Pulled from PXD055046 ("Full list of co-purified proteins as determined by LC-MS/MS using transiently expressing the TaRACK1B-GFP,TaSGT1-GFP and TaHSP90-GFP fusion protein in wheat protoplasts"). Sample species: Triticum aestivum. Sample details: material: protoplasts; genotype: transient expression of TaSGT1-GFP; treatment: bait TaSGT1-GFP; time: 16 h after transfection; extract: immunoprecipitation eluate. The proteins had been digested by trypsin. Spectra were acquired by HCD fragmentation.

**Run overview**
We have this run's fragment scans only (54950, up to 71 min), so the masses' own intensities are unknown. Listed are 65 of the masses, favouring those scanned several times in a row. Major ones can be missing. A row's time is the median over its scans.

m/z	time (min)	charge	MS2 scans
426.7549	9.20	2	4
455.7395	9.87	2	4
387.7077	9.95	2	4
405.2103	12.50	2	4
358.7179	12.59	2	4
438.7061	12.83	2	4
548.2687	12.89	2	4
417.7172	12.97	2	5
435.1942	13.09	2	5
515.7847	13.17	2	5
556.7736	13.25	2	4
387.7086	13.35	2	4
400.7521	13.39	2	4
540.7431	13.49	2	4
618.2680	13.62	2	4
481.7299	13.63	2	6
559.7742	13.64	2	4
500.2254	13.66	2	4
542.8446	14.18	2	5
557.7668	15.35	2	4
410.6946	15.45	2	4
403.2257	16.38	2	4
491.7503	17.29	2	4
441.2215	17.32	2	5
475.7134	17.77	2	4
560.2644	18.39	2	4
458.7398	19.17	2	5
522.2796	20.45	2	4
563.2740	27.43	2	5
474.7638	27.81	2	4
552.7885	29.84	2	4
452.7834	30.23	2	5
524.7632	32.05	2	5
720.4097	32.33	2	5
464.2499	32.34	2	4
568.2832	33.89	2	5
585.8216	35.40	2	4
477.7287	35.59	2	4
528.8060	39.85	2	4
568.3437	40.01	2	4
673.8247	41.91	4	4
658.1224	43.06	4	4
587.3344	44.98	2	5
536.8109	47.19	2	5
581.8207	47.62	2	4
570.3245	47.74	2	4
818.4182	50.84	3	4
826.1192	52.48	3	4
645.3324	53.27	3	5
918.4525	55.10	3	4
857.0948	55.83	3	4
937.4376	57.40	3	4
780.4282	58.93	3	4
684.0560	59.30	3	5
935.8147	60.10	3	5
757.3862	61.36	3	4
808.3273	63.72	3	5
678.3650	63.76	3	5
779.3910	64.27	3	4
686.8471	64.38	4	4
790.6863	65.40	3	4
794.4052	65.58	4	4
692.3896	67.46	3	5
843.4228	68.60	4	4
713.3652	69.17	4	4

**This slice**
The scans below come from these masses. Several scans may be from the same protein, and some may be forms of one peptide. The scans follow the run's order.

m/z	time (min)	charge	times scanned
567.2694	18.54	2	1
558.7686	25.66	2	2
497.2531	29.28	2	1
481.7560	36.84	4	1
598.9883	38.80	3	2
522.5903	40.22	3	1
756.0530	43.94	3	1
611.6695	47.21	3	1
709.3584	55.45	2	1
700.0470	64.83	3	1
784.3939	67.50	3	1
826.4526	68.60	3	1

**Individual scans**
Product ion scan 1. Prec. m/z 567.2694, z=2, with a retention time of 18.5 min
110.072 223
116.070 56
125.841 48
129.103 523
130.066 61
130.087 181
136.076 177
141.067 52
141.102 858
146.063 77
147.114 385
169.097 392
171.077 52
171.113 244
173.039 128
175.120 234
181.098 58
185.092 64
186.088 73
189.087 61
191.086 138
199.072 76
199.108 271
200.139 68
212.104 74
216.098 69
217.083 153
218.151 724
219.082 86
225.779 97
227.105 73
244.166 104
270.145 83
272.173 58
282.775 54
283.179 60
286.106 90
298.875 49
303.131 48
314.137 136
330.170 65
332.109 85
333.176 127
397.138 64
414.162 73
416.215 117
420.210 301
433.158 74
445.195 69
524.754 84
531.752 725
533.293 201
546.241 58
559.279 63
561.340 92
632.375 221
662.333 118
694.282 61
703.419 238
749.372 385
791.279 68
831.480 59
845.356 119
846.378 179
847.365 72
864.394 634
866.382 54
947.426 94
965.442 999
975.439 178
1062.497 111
Possible sequences:
#1 APTDSELSDAK [0.99]
Ions assigned: 147.114 [y1 +K], 218.151 [y2 +A], 333.176 [y3 +D], 420.210 [y4 +S], 533.293 [y5 +L], 662.333 [y6 +E], 749.372 [y7 +S], 864.394 [y8 +D], 965.442 [y9 +T], 1062.497 [y10 +P], 531.752 [y10 2+], 169.097 [b2 +AP], 270.145 [b3 +T], 129.103 [y1-H2O], 130.087 [y1-NH3], 200.139 [y2-H2O], 846.378 [y8-H2O], 847.365 [y8-NH3], 947.426 [y9-H2O], 141.102 [a2], 171.113 [internal-PT-CO], 181.098 [internal-PT-H2O], 189.087 [internal-TD-CO], 199.072 [internal-TD-H2O], 199.108 [internal-PT], 217.083 [internal-TD], 314.137 [internal-PTD], 332.109 [internal-DSE], 433.158 [internal-TDSE], 445.195 [internal-DSEL]

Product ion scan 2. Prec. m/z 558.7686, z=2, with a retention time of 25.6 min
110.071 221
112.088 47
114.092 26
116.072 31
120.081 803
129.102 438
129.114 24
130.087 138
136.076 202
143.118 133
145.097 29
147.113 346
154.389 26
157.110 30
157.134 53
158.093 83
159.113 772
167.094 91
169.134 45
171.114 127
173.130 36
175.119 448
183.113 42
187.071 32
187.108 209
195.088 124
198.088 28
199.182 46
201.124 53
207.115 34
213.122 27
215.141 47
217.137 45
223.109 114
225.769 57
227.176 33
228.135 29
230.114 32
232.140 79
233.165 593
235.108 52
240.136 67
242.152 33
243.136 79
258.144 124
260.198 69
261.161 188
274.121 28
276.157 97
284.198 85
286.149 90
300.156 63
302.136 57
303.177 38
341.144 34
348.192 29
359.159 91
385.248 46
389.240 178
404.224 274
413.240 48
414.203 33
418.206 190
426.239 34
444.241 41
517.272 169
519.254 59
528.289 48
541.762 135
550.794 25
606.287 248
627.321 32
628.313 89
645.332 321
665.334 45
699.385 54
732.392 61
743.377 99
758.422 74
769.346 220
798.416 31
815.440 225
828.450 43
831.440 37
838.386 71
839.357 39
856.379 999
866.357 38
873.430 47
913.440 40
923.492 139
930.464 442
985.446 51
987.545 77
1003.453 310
Possible sequences:
#1 IFSYSDTQR [0.99]
Ions assigned: 175.119 [y1 +R], 303.177 [y2 +Q], 404.224 [y3 +T], 519.254 [y4 +D], 606.287 [y5 +S], 769.346 [y6 +Y], 856.379 [y7 +S], 1003.453 [y8 +F], 261.161 [b2 +IF], 348.192 [b3 +S], 157.110 [y1-H2O], 158.093 [y1-NH3], 286.149 [y2-NH3], 839.357 [y7-NH3], 985.446 [y8-H2O], 233.165 [a2], 112.088 [imm. R-NH3], 120.081 [imm. F], 129.114 [imm. R], 136.076 [imm. Y]

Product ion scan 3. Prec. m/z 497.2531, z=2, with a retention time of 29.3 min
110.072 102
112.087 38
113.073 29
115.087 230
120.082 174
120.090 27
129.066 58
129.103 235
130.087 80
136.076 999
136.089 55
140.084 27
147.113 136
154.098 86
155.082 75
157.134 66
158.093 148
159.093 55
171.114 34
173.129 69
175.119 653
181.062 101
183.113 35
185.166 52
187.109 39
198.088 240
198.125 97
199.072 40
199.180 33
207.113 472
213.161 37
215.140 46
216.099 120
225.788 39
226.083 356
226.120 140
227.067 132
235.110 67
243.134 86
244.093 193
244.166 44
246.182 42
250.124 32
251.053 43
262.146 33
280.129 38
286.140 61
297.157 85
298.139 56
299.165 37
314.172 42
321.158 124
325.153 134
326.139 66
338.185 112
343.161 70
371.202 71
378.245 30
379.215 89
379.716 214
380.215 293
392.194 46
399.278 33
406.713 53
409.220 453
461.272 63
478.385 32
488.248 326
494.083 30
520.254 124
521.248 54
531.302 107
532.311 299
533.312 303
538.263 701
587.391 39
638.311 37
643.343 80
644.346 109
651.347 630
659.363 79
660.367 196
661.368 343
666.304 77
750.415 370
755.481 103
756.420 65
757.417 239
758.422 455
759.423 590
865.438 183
Possible sequences:
#1 QDVLEAYR [0.98]
Ions assigned: 175.119 [y1 +R], 338.185 [y2 +Y], 409.220 [y3 +A], 538.263 [y4 +E], 651.347 [y5 +L], 750.415 [y6 +V], 865.438 [y7 +D], 244.093 [b2 +QD], 343.161 [b3 +V], 158.093 [y1-NH3], 321.158 [y2-NH3], 392.194 [y3-NH3], 520.254 [y4-H2O], 226.083 [b2-H2O], 227.067 [b2-NH3], 325.153 [b3-H2O], 326.139 [b3-NH3], 638.311 [b6-H2O], 216.099 [a2], 488.248 [parent-H2O 2+], 185.166 [internal-VL-CO], 207.113 [internal-AY-CO], 213.161 [internal-VL], 215.140 [internal-LE-CO], 235.110 [internal-AY], 243.134 [internal-LE], 314.172 [internal-LEA], 112.087 [imm. R-NH3], 136.076 [imm. Y]

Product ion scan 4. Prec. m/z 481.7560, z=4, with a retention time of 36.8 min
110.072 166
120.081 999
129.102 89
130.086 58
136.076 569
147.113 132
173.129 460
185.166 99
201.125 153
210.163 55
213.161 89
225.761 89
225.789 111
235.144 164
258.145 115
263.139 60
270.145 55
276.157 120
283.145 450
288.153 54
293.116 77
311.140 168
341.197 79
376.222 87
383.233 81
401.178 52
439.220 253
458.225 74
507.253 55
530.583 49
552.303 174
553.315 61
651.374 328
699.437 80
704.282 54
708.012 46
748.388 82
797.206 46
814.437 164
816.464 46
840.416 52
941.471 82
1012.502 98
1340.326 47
Possible sequences:
#1 SLSLVNAGGIATSFQHHGK [0.90]
Ions assigned: 147.113 [y1 +K], 341.197 [y3 +HG], 840.416 [y7], 941.471 [y8 +T], 1012.502 [y9 +A], 201.125 [b2 +SL], 288.153 [b3 +S], 129.102 [y1-H2O], 130.086 [y1-NH3], 270.145 [b3-H2O], 383.233 [b4-H2O], 173.129 [a2], 110.072 [imm. H], 120.081 [imm. F]

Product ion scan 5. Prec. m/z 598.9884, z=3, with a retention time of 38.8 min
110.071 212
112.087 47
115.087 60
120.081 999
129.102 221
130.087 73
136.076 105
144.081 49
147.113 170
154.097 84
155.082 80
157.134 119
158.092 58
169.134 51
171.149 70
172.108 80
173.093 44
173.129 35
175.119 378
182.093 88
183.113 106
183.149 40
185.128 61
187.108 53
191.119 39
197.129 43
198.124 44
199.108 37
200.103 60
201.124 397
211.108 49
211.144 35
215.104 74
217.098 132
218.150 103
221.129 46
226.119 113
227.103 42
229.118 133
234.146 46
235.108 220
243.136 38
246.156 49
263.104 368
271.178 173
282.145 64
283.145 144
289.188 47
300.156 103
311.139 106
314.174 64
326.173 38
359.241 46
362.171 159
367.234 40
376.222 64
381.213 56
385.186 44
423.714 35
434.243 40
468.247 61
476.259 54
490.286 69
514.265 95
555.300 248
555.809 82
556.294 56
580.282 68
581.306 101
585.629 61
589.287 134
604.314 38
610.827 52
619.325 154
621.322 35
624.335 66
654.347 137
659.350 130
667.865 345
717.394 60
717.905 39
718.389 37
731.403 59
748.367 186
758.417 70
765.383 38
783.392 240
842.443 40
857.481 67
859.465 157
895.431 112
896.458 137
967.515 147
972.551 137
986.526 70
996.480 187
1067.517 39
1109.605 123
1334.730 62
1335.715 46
Possible sequences:
#1 FDVVPQHIQNQLSAAK [0.99]
Ions assigned: 147.113 [y1 +K], 218.150 [y2 +A], 289.188 [y3 +A], 376.222 [y4 +S], 731.403 [y7 +NQL], 859.465 [y8 +Q], 972.551 [y9 +I], 1109.605 [y10 +H], 555.300 [y10 2+], 1334.730 [y12 +PQ], 667.865 [y12 2+], 717.394 [y13 2+ +V], 263.104 [b2 +FD], 362.171 [b3 +V], 129.102 [y1-H2O], 130.087 [y1-NH3], 201.124 [y2-NH3], 271.178 [y3-H2O], 842.443 [y8-NH3], 610.827 [y11-NH3 2+], 659.350 [y12-NH3 2+], 758.417 [y14-NH3 2+], 235.108 [a2], 169.134 [internal-VP-CO], 187.108 [internal-DV-CO], 197.129 [internal-VP], 198.124 [internal-PQ-CO], 215.104 [internal-DV], 226.119 [internal-PQ], 314.174 [internal-DVV], 476.259 [internal-PQHI], 110.071 [imm. H], 120.081 [imm. F]
Probable co-eluting peptide: EVAIEVSSFSK/2 at m/z 598.31, with 229.118 [b2], 234.146 [y2], 300.156 [b3], 381.213 [y3], 468.247 [y4], 654.347 [y6], 783.392 [y7], 967.515 [y9]

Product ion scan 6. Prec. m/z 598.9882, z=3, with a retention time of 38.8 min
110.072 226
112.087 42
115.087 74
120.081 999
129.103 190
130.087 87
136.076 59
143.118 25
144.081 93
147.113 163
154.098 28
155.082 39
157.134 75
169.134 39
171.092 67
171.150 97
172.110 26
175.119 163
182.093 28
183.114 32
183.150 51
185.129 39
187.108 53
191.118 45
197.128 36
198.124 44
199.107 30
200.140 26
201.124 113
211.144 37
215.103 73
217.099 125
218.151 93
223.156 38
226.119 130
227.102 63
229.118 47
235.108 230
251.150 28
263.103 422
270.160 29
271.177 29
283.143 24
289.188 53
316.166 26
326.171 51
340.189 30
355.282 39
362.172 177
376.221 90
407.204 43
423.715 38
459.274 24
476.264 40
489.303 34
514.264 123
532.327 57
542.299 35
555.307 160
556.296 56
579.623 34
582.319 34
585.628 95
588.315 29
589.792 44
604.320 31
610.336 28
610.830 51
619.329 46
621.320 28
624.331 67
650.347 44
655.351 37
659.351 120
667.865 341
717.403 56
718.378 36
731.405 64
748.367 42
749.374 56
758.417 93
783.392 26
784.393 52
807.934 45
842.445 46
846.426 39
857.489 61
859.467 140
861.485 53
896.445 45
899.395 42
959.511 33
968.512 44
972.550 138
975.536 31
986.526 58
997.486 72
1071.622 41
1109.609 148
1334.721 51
Same precursor as scan 5 and at about the same time. The peaks in common include that scan's y7, y8, y9, y10, y10 2+, y12, y12 2+ and y13 2+.
Possible sequences:
#1 FDVVPQHIQNQLSAAK [0.99]
Ions assigned: 147.113 [y1 +K], 218.151 [y2 +A], 289.188 [y3 +A], 376.221 [y4 +S], 489.303 [y5 +L], 731.405 [y7 +NQ], 859.467 [y8 +Q], 972.550 [y9 +I], 1109.609 [y10 +H], 555.307 [y10 2+], 1334.721 [y12 +PQ], 667.865 [y12 2+], 717.403 [y13 2+ +V], 263.103 [b2 +FD], 362.172 [b3 +V], 129.103 [y1-H2O], 130.087 [y1-NH3], 200.140 [y2-H2O], 201.124 [y2-NH3], 271.177 [y3-H2O], 842.445 [y8-NH3], 610.336 [y11-H2O 2+], 610.830 [y11-NH3 2+], 659.351 [y12-NH3 2+], 758.417 [y14-NH3 2+], 235.108 [a2], 169.134 [internal-VP-CO], 187.108 [internal-DV-CO], 197.128 [internal-VP], 198.124 [internal-PQ-CO], 215.103 [internal-DV], 223.156 [internal-HI-CO], 226.119 [internal-PQ], 251.150 [internal-HI], 476.264 [internal-PQHI], 604.320 [internal-PQHIQ], 110.072 [imm. H], 120.081 [imm. F]

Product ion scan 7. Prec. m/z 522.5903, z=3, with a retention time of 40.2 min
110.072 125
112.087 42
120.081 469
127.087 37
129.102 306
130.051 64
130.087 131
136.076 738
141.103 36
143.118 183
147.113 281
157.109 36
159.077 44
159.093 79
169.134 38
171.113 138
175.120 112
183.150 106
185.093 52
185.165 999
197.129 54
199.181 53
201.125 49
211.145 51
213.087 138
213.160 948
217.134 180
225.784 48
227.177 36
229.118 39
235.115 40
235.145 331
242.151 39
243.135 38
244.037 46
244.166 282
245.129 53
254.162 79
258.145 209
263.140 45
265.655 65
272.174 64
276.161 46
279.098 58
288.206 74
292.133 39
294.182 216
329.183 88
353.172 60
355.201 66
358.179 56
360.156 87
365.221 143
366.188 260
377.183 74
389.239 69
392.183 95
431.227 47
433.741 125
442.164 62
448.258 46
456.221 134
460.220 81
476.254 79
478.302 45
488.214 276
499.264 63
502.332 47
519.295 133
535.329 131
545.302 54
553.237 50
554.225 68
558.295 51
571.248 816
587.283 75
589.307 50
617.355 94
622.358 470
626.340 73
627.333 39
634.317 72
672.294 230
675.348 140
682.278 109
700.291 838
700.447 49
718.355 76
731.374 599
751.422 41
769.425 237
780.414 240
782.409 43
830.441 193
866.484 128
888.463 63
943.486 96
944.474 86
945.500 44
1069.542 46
Possible sequences:
#1 RPSDDEPFSGLAFK [0.99]
Ions assigned: 147.113 [y1 +K], 294.182 [y2 +F], 365.221 [y3 +A], 478.302 [y4 +L], 535.329 [y5 +G], 622.358 [y6 +S], 769.425 [y7 +F], 866.484 [y8 +P], 433.741 [y8 2+], 254.162 [b2 +RP], 456.221 [b4 +SD], 571.248 [b5 +D], 700.291 [b6 +E], 129.102 [y1-H2O], 130.087 [y1-NH3], 751.422 [y7-H2O], 553.237 [b5-H2O], 554.225 [b5-NH3], 682.278 [b6-H2O], 672.294 [a6], 242.151 [internal-GLA], 258.145 [internal-SGL], 329.183 [internal-SGLA], 112.087 [imm. R-NH3], 120.081 [imm. F]
Probable co-eluting peptide: VIVPDFQPK/2 at m/z 521.80, with 213.160 [b2], 244.166 [y2], 519.295 [y4], 634.317 [y5], 731.374 [y6], 830.441 [y7]

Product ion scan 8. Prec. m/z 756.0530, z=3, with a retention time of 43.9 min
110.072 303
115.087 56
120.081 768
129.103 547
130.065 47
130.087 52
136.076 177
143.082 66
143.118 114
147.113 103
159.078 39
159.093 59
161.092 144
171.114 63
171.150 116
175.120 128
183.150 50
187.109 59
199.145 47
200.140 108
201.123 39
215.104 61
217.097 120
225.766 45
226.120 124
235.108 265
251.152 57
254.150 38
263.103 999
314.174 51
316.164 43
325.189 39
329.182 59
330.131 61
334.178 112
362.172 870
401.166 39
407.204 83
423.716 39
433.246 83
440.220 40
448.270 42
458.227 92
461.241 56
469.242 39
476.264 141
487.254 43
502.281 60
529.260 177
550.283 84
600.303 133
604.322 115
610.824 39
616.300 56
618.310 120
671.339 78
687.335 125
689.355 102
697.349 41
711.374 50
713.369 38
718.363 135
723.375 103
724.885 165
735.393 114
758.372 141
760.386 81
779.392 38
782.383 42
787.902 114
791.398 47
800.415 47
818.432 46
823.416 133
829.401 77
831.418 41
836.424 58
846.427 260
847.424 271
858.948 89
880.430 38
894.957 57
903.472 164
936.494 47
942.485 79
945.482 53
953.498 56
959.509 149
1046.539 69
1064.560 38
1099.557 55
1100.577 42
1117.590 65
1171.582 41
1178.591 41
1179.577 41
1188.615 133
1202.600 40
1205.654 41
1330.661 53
Relative to scan 5, this peptide measures about 471.19 Da heavier. Recurring here: that scan's b2 and b3. Shifted by that mass: that scan's y1 to 618.310 (y6 here), y2 to 689.355 (y7 here), y3 to 760.386 (y8 here), y4 to 847.424 (y9 here), y7 to 1202.600 (y12 here).
Possible sequences:
#1 FDVVPQHIQNQLSAAKEEAAA [0.99]
Ions assigned: 161.092 [y2 +AA], 618.310 [y6], 689.355 [y7 +A], 760.386 [y8 +A], 847.424 [y9 +S], 1202.600 [y12 +NQL], 1330.661 [y13 +Q], 903.472 [y17 2+], 263.103 [b2 +FD], 362.172 [b3 +V], 461.241 [b4 +V], 823.416 [b7 +PQH], 936.494 [b8 +I], 1064.560 [b9 +Q], 1178.591 [b10 +N], 953.498 [b17 2+], 143.082 [y2-H2O], 600.303 [y6-H2O], 671.339 [y7-H2O], 829.401 [y9-H2O], 942.485 [y10-H2O], 713.369 [y14-H2O 2+], 782.383 [y15-NH3 2+], 846.427 [y16-NH3 2+], 894.957 [y17-NH3 2+], 1046.539 [b9-H2O], 235.108 [a2], 334.178 [a3], 433.246 [a4], 159.078 [internal-SA], 171.150 [internal-VV-CO], 187.109 [internal-DV-CO], 199.145 [internal-VV], 200.140 [internal-AK], 201.123 [internal-LS], 215.104 [internal-DV], 226.120 [internal-PQ], 251.152 [internal-HI], 314.174 [internal-DVV], 325.189 [internal-VPQ], 329.182 [internal-QLS], 330.131 [internal-EEA], 401.166 [internal-EEAA], 458.227 [internal-AKEE], 476.264 [internal-PQHI], 604.322 [internal-PQHIQ], 718.363 [internal-PQHIQN], 110.072 [imm. H], 120.081 [imm. F]

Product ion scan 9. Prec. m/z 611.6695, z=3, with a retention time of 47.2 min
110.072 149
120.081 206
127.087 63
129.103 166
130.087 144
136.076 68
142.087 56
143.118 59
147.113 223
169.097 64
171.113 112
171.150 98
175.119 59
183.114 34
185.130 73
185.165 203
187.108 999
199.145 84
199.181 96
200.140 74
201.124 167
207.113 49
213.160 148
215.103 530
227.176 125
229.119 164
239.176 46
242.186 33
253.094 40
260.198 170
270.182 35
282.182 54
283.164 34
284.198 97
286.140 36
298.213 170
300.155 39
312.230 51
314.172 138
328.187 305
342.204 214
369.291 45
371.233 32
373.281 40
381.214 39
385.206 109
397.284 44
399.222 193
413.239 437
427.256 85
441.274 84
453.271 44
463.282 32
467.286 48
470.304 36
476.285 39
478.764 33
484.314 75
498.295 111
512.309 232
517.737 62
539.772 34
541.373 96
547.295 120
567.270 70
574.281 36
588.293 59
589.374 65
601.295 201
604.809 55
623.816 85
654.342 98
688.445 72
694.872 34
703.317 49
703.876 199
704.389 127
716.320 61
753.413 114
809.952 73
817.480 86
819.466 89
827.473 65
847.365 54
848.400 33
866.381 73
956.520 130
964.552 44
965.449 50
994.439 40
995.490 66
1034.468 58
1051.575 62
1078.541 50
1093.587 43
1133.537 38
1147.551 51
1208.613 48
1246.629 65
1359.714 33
Possible sequences:
#1 DVLVVVDHHDYPALLK [0.99]
Ions assigned: 147.113 [y1 +K], 260.198 [y2 +L], 373.281 [y3 +L], 541.373 [y5 +PA], 819.466 [y7 +DY], 956.520 [y8 +H], 478.764 [y8 2+], 1093.587 [y9 +H], 547.295 [y9 2+], 1208.613 [y10 +D], 604.809 [y10 2+], 654.342 [y11 2+ +V], 703.876 [y12 2+ +V], 753.413 [y13 2+ +V], 809.952 [y14 2+ +L], 215.103 [b2 +DV], 328.187 [b3 +L], 427.256 [b4 +V], 129.103 [y1-H2O], 130.087 [y1-NH3], 242.186 [y2-H2O], 694.872 [y12-H2O 2+], 187.108 [a2], 282.182 [internal-PAL], 298.213 [internal-VVV], 312.230 [internal-VLV], 314.172 [internal-VVD], 413.239 [internal-VVVD], 110.072 [imm. H], 136.076 [imm. Y]
Probable co-eluting peptide: ATSFEVISTLR/2 at m/z 612.34, with 175.119 [y1], 476.285 [y4], 817.480 [y7], 964.552 [y8], 1051.575 [y9]

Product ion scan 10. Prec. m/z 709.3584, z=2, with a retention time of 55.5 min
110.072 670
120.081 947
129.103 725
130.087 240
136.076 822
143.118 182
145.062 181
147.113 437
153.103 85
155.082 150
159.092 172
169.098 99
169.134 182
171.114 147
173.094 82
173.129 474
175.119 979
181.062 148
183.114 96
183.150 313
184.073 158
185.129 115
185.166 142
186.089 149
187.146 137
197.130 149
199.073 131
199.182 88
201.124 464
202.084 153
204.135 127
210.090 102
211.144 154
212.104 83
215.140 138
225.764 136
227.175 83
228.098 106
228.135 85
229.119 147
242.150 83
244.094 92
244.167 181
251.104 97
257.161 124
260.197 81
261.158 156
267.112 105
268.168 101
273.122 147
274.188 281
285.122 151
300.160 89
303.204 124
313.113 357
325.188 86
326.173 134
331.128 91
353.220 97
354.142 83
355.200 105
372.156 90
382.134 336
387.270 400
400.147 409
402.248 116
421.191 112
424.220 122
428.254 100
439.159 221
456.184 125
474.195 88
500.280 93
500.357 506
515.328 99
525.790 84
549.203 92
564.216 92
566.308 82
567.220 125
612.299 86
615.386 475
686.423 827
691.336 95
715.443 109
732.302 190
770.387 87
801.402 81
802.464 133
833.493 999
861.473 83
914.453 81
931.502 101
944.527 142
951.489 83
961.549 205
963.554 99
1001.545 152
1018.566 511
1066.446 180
Possible sequences:
#1 (-17.03)-QSGGSGQFADIIVR [0.99]
Ions assigned: 175.119 [y1 +R], 274.188 [y2 +V], 387.270 [y3 +I], 500.357 [y4 +I], 615.386 [y5 +D], 686.423 [y6 +A], 833.493 [y7 +F], 961.549 [y8 +Q], 1018.566 [y9 +G], 199.073 [b2 +(-17.03)-QS], 313.113 [b4 +GG], 400.147 [b5 +S], 732.302 [b8 +GQF], 257.161 [y2-NH3], 944.527 [y8-NH3], 1001.545 [y9-NH3], 181.062 [b2-H2O], 382.134 [b5-H2O], 439.159 [b6-H2O], 567.220 [b7-H2O], 228.098 [a3], 285.122 [a4], 145.062 [internal-SG], 184.073 [internal-SGG-H2O], 186.089 [internal-GQ], 199.182 [internal-II-CO], 201.124 [internal-DI-CO], 202.084 [internal-SGG], 227.175 [internal-II], 229.119 [internal-DI], 273.122 [internal-SGQ], 120.081 [imm. F]

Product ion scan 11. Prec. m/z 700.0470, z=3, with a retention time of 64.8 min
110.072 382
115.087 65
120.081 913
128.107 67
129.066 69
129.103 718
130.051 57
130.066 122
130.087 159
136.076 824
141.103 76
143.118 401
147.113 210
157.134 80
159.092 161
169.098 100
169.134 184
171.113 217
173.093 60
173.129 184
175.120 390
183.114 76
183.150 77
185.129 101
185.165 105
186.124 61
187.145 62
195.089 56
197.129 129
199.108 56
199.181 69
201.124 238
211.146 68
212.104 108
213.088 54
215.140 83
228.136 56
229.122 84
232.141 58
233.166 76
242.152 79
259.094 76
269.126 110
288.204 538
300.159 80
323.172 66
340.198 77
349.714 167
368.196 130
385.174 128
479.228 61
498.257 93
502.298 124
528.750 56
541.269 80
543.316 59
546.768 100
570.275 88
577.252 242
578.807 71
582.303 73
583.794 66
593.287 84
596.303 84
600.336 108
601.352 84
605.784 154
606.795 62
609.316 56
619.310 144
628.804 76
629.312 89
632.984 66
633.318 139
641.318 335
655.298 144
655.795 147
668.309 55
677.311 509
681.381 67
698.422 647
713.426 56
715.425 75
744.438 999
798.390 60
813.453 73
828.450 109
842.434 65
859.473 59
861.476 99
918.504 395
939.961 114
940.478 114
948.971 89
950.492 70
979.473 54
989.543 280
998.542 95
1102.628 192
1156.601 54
Possible sequences:
#1 GIEESLPNGVLAGYPVVDLR [0.99]
Ions assigned: 175.120 [y1 +R], 288.204 [y2 +L], 502.298 [y4 +VD], 698.422 [y6 +PV], 349.714 [y6 2+], 918.504 [y8 +GY], 989.543 [y9 +A], 1102.628 [y10 +L], 601.352 [y11 2+ +V], 171.113 [b2 +GI], 300.159 [b3 +E], 629.312 [b6 +ESL], 979.473 [b10-NH3], 143.118 [a2], 242.152 [internal-LAG], 269.126 [internal-PNG], 368.196 [internal-PNGV], 136.076 [imm. Y]

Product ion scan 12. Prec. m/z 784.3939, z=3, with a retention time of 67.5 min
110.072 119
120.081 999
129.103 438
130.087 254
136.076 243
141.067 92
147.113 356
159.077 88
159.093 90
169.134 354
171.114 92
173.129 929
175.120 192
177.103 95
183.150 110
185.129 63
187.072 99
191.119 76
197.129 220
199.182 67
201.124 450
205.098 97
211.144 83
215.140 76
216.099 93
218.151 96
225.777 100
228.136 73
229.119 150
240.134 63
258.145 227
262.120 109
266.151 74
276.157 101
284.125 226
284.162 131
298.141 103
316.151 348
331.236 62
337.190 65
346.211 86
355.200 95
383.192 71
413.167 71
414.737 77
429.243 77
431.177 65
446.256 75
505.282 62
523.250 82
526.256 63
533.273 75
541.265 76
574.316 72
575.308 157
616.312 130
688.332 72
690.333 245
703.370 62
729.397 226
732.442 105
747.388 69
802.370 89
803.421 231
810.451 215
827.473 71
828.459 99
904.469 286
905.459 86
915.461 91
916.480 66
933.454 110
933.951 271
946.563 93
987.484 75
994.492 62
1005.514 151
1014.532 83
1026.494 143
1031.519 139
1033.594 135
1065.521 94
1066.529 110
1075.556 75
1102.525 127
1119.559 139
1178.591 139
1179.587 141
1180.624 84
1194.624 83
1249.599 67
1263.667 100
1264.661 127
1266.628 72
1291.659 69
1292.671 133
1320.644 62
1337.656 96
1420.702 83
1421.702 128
Possible sequences:
#1 ADPVSAFGGIVAFNTTIDEDLAK [0.99]
Ions assigned: 147.113 [y1 +K], 218.151 [y2 +A], 331.236 [y3 +L], 575.308 [y5 +ED], 690.333 [y6 +D], 803.421 [y7 +I], 904.469 [y8 +T], 1005.514 [y9 +T], 1119.559 [y10 +N], 1266.628 [y11 +F], 1337.656 [y12 +A], 187.072 [b2 +AD], 284.125 [b3 +P], 383.192 [b4 +V], 541.265 [b6 +SA], 688.332 [b7 +F], 802.370 [b9 +GG], 915.461 [b10 +I], 1014.532 [b11 +V], 129.103 [y1-H2O], 130.087 [y1-NH3], 201.124 [y2-NH3], 1102.525 [y10-NH3], 1249.599 [y11-NH3], 1320.644 [y12-NH3], 523.250 [b6-H2O], 159.077 [a2], 355.200 [a4], 228.136 [internal-GGI], 240.134 [internal-VSA-H2O], 258.145 [internal-VSA], 262.120 [internal-FGG], 266.151 [internal-PVS-H2O], 284.162 [internal-PVS], 120.081 [imm. F]

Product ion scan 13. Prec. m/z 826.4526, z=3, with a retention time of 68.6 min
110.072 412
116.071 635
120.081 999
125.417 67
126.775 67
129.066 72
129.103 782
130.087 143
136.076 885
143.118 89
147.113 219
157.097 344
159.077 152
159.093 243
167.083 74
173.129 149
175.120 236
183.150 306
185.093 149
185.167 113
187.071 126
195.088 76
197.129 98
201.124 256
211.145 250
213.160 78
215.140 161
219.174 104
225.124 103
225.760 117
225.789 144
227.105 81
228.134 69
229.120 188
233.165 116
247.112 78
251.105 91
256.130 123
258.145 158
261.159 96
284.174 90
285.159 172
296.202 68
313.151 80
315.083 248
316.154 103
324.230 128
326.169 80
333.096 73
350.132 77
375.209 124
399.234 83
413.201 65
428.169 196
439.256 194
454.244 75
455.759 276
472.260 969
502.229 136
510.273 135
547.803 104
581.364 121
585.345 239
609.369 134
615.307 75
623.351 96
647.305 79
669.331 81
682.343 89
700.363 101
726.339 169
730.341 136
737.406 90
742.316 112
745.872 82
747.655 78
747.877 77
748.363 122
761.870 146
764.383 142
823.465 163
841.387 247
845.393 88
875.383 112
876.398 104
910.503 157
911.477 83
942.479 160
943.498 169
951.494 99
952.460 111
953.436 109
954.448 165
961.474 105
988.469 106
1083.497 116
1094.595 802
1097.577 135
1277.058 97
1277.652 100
Possible sequences:
#1 GVQPLLDAVVDYLPSPLDLPPMK [0.90]
Ions assigned: 147.113 [y1 +K], 375.209 [y3 +PM], 472.260 [y4 +P], 585.345 [y5 +L], 700.363 [y6 +D], 910.503 [y8 +PL], 455.759 [y8 2+], 1094.595 [y10 +PS], 547.803 [y10 2+], 157.097 [b2 +GV], 285.159 [b3 +Q], 130.087 [y1-NH3], 129.103 [a2], 324.230 [internal-PLL], 413.201 [internal-SPLD], 439.256 [internal-PLLD], 136.076 [imm. Y]

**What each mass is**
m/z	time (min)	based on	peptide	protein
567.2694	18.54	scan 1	APTDSELSDAK	MGS-like domain-containing protein (A0A3B6ETK4)
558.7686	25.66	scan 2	IFSYSDTQR	-
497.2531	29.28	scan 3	QDVLEAYR	MGS-like domain-containing protein (A0A3B6ETK4)
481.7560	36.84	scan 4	SLSLVNAGGIATSFQHHGK	MGS-like domain-containing protein (A0A3B6ETK4)
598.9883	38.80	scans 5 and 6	FDVVPQHIQNQLSAAK	Elongation factor G, chloroplastic (A0A9R1JHD2)
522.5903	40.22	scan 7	RPSDDEPFSGLAFK	Elongation factor G, chloroplastic (A0A9R1JHD2)
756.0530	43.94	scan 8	FDVVPQHIQNQLSAAKEEAAA	Elongation factor G, chloroplastic (A0A9R1JHD2)
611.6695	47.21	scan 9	DVLVVVDHHDYPALLK	MGS-like domain-containing protein (A0A3B6ETK4)
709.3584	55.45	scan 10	(-17.03)-QSGGSGQFADIIVR	Elongation factor G, chloroplastic (A0A9R1JHD2)
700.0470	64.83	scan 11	GIEESLPNGVLAGYPVVDLR	Elongation factor G, chloroplastic (A0A9R1JHD2)
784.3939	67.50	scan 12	ADPVSAFGGIVAFNTTIDEDLAK	MGS-like domain-containing protein (A0A3B6ETK4)
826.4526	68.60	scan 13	GVQPLLDAVVDYLPSPLDLPPMK	Elongation factor G, chloroplastic (A0A9R1JHD2)

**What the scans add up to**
- Scans 1, 3, 4, 9 and 12: 5 peptides of MGS-like domain-containing protein (LOC123063293, A0A3B6ETK4). These scans cover residues 212-227, 302-320, 360-367, 372-394 and 478-488 of its 598 residues.
- Scans 5, 6, 7, 8, 10, 11 and 13: 6 peptides of Elongation factor G, chloroplastic (CAMPLR22A2D_LOCUS3845, A0A9R1JHD2). These scans cover residues 338-360, 374-387, 571-584, 616-635 and 748-768 of its 768 residues.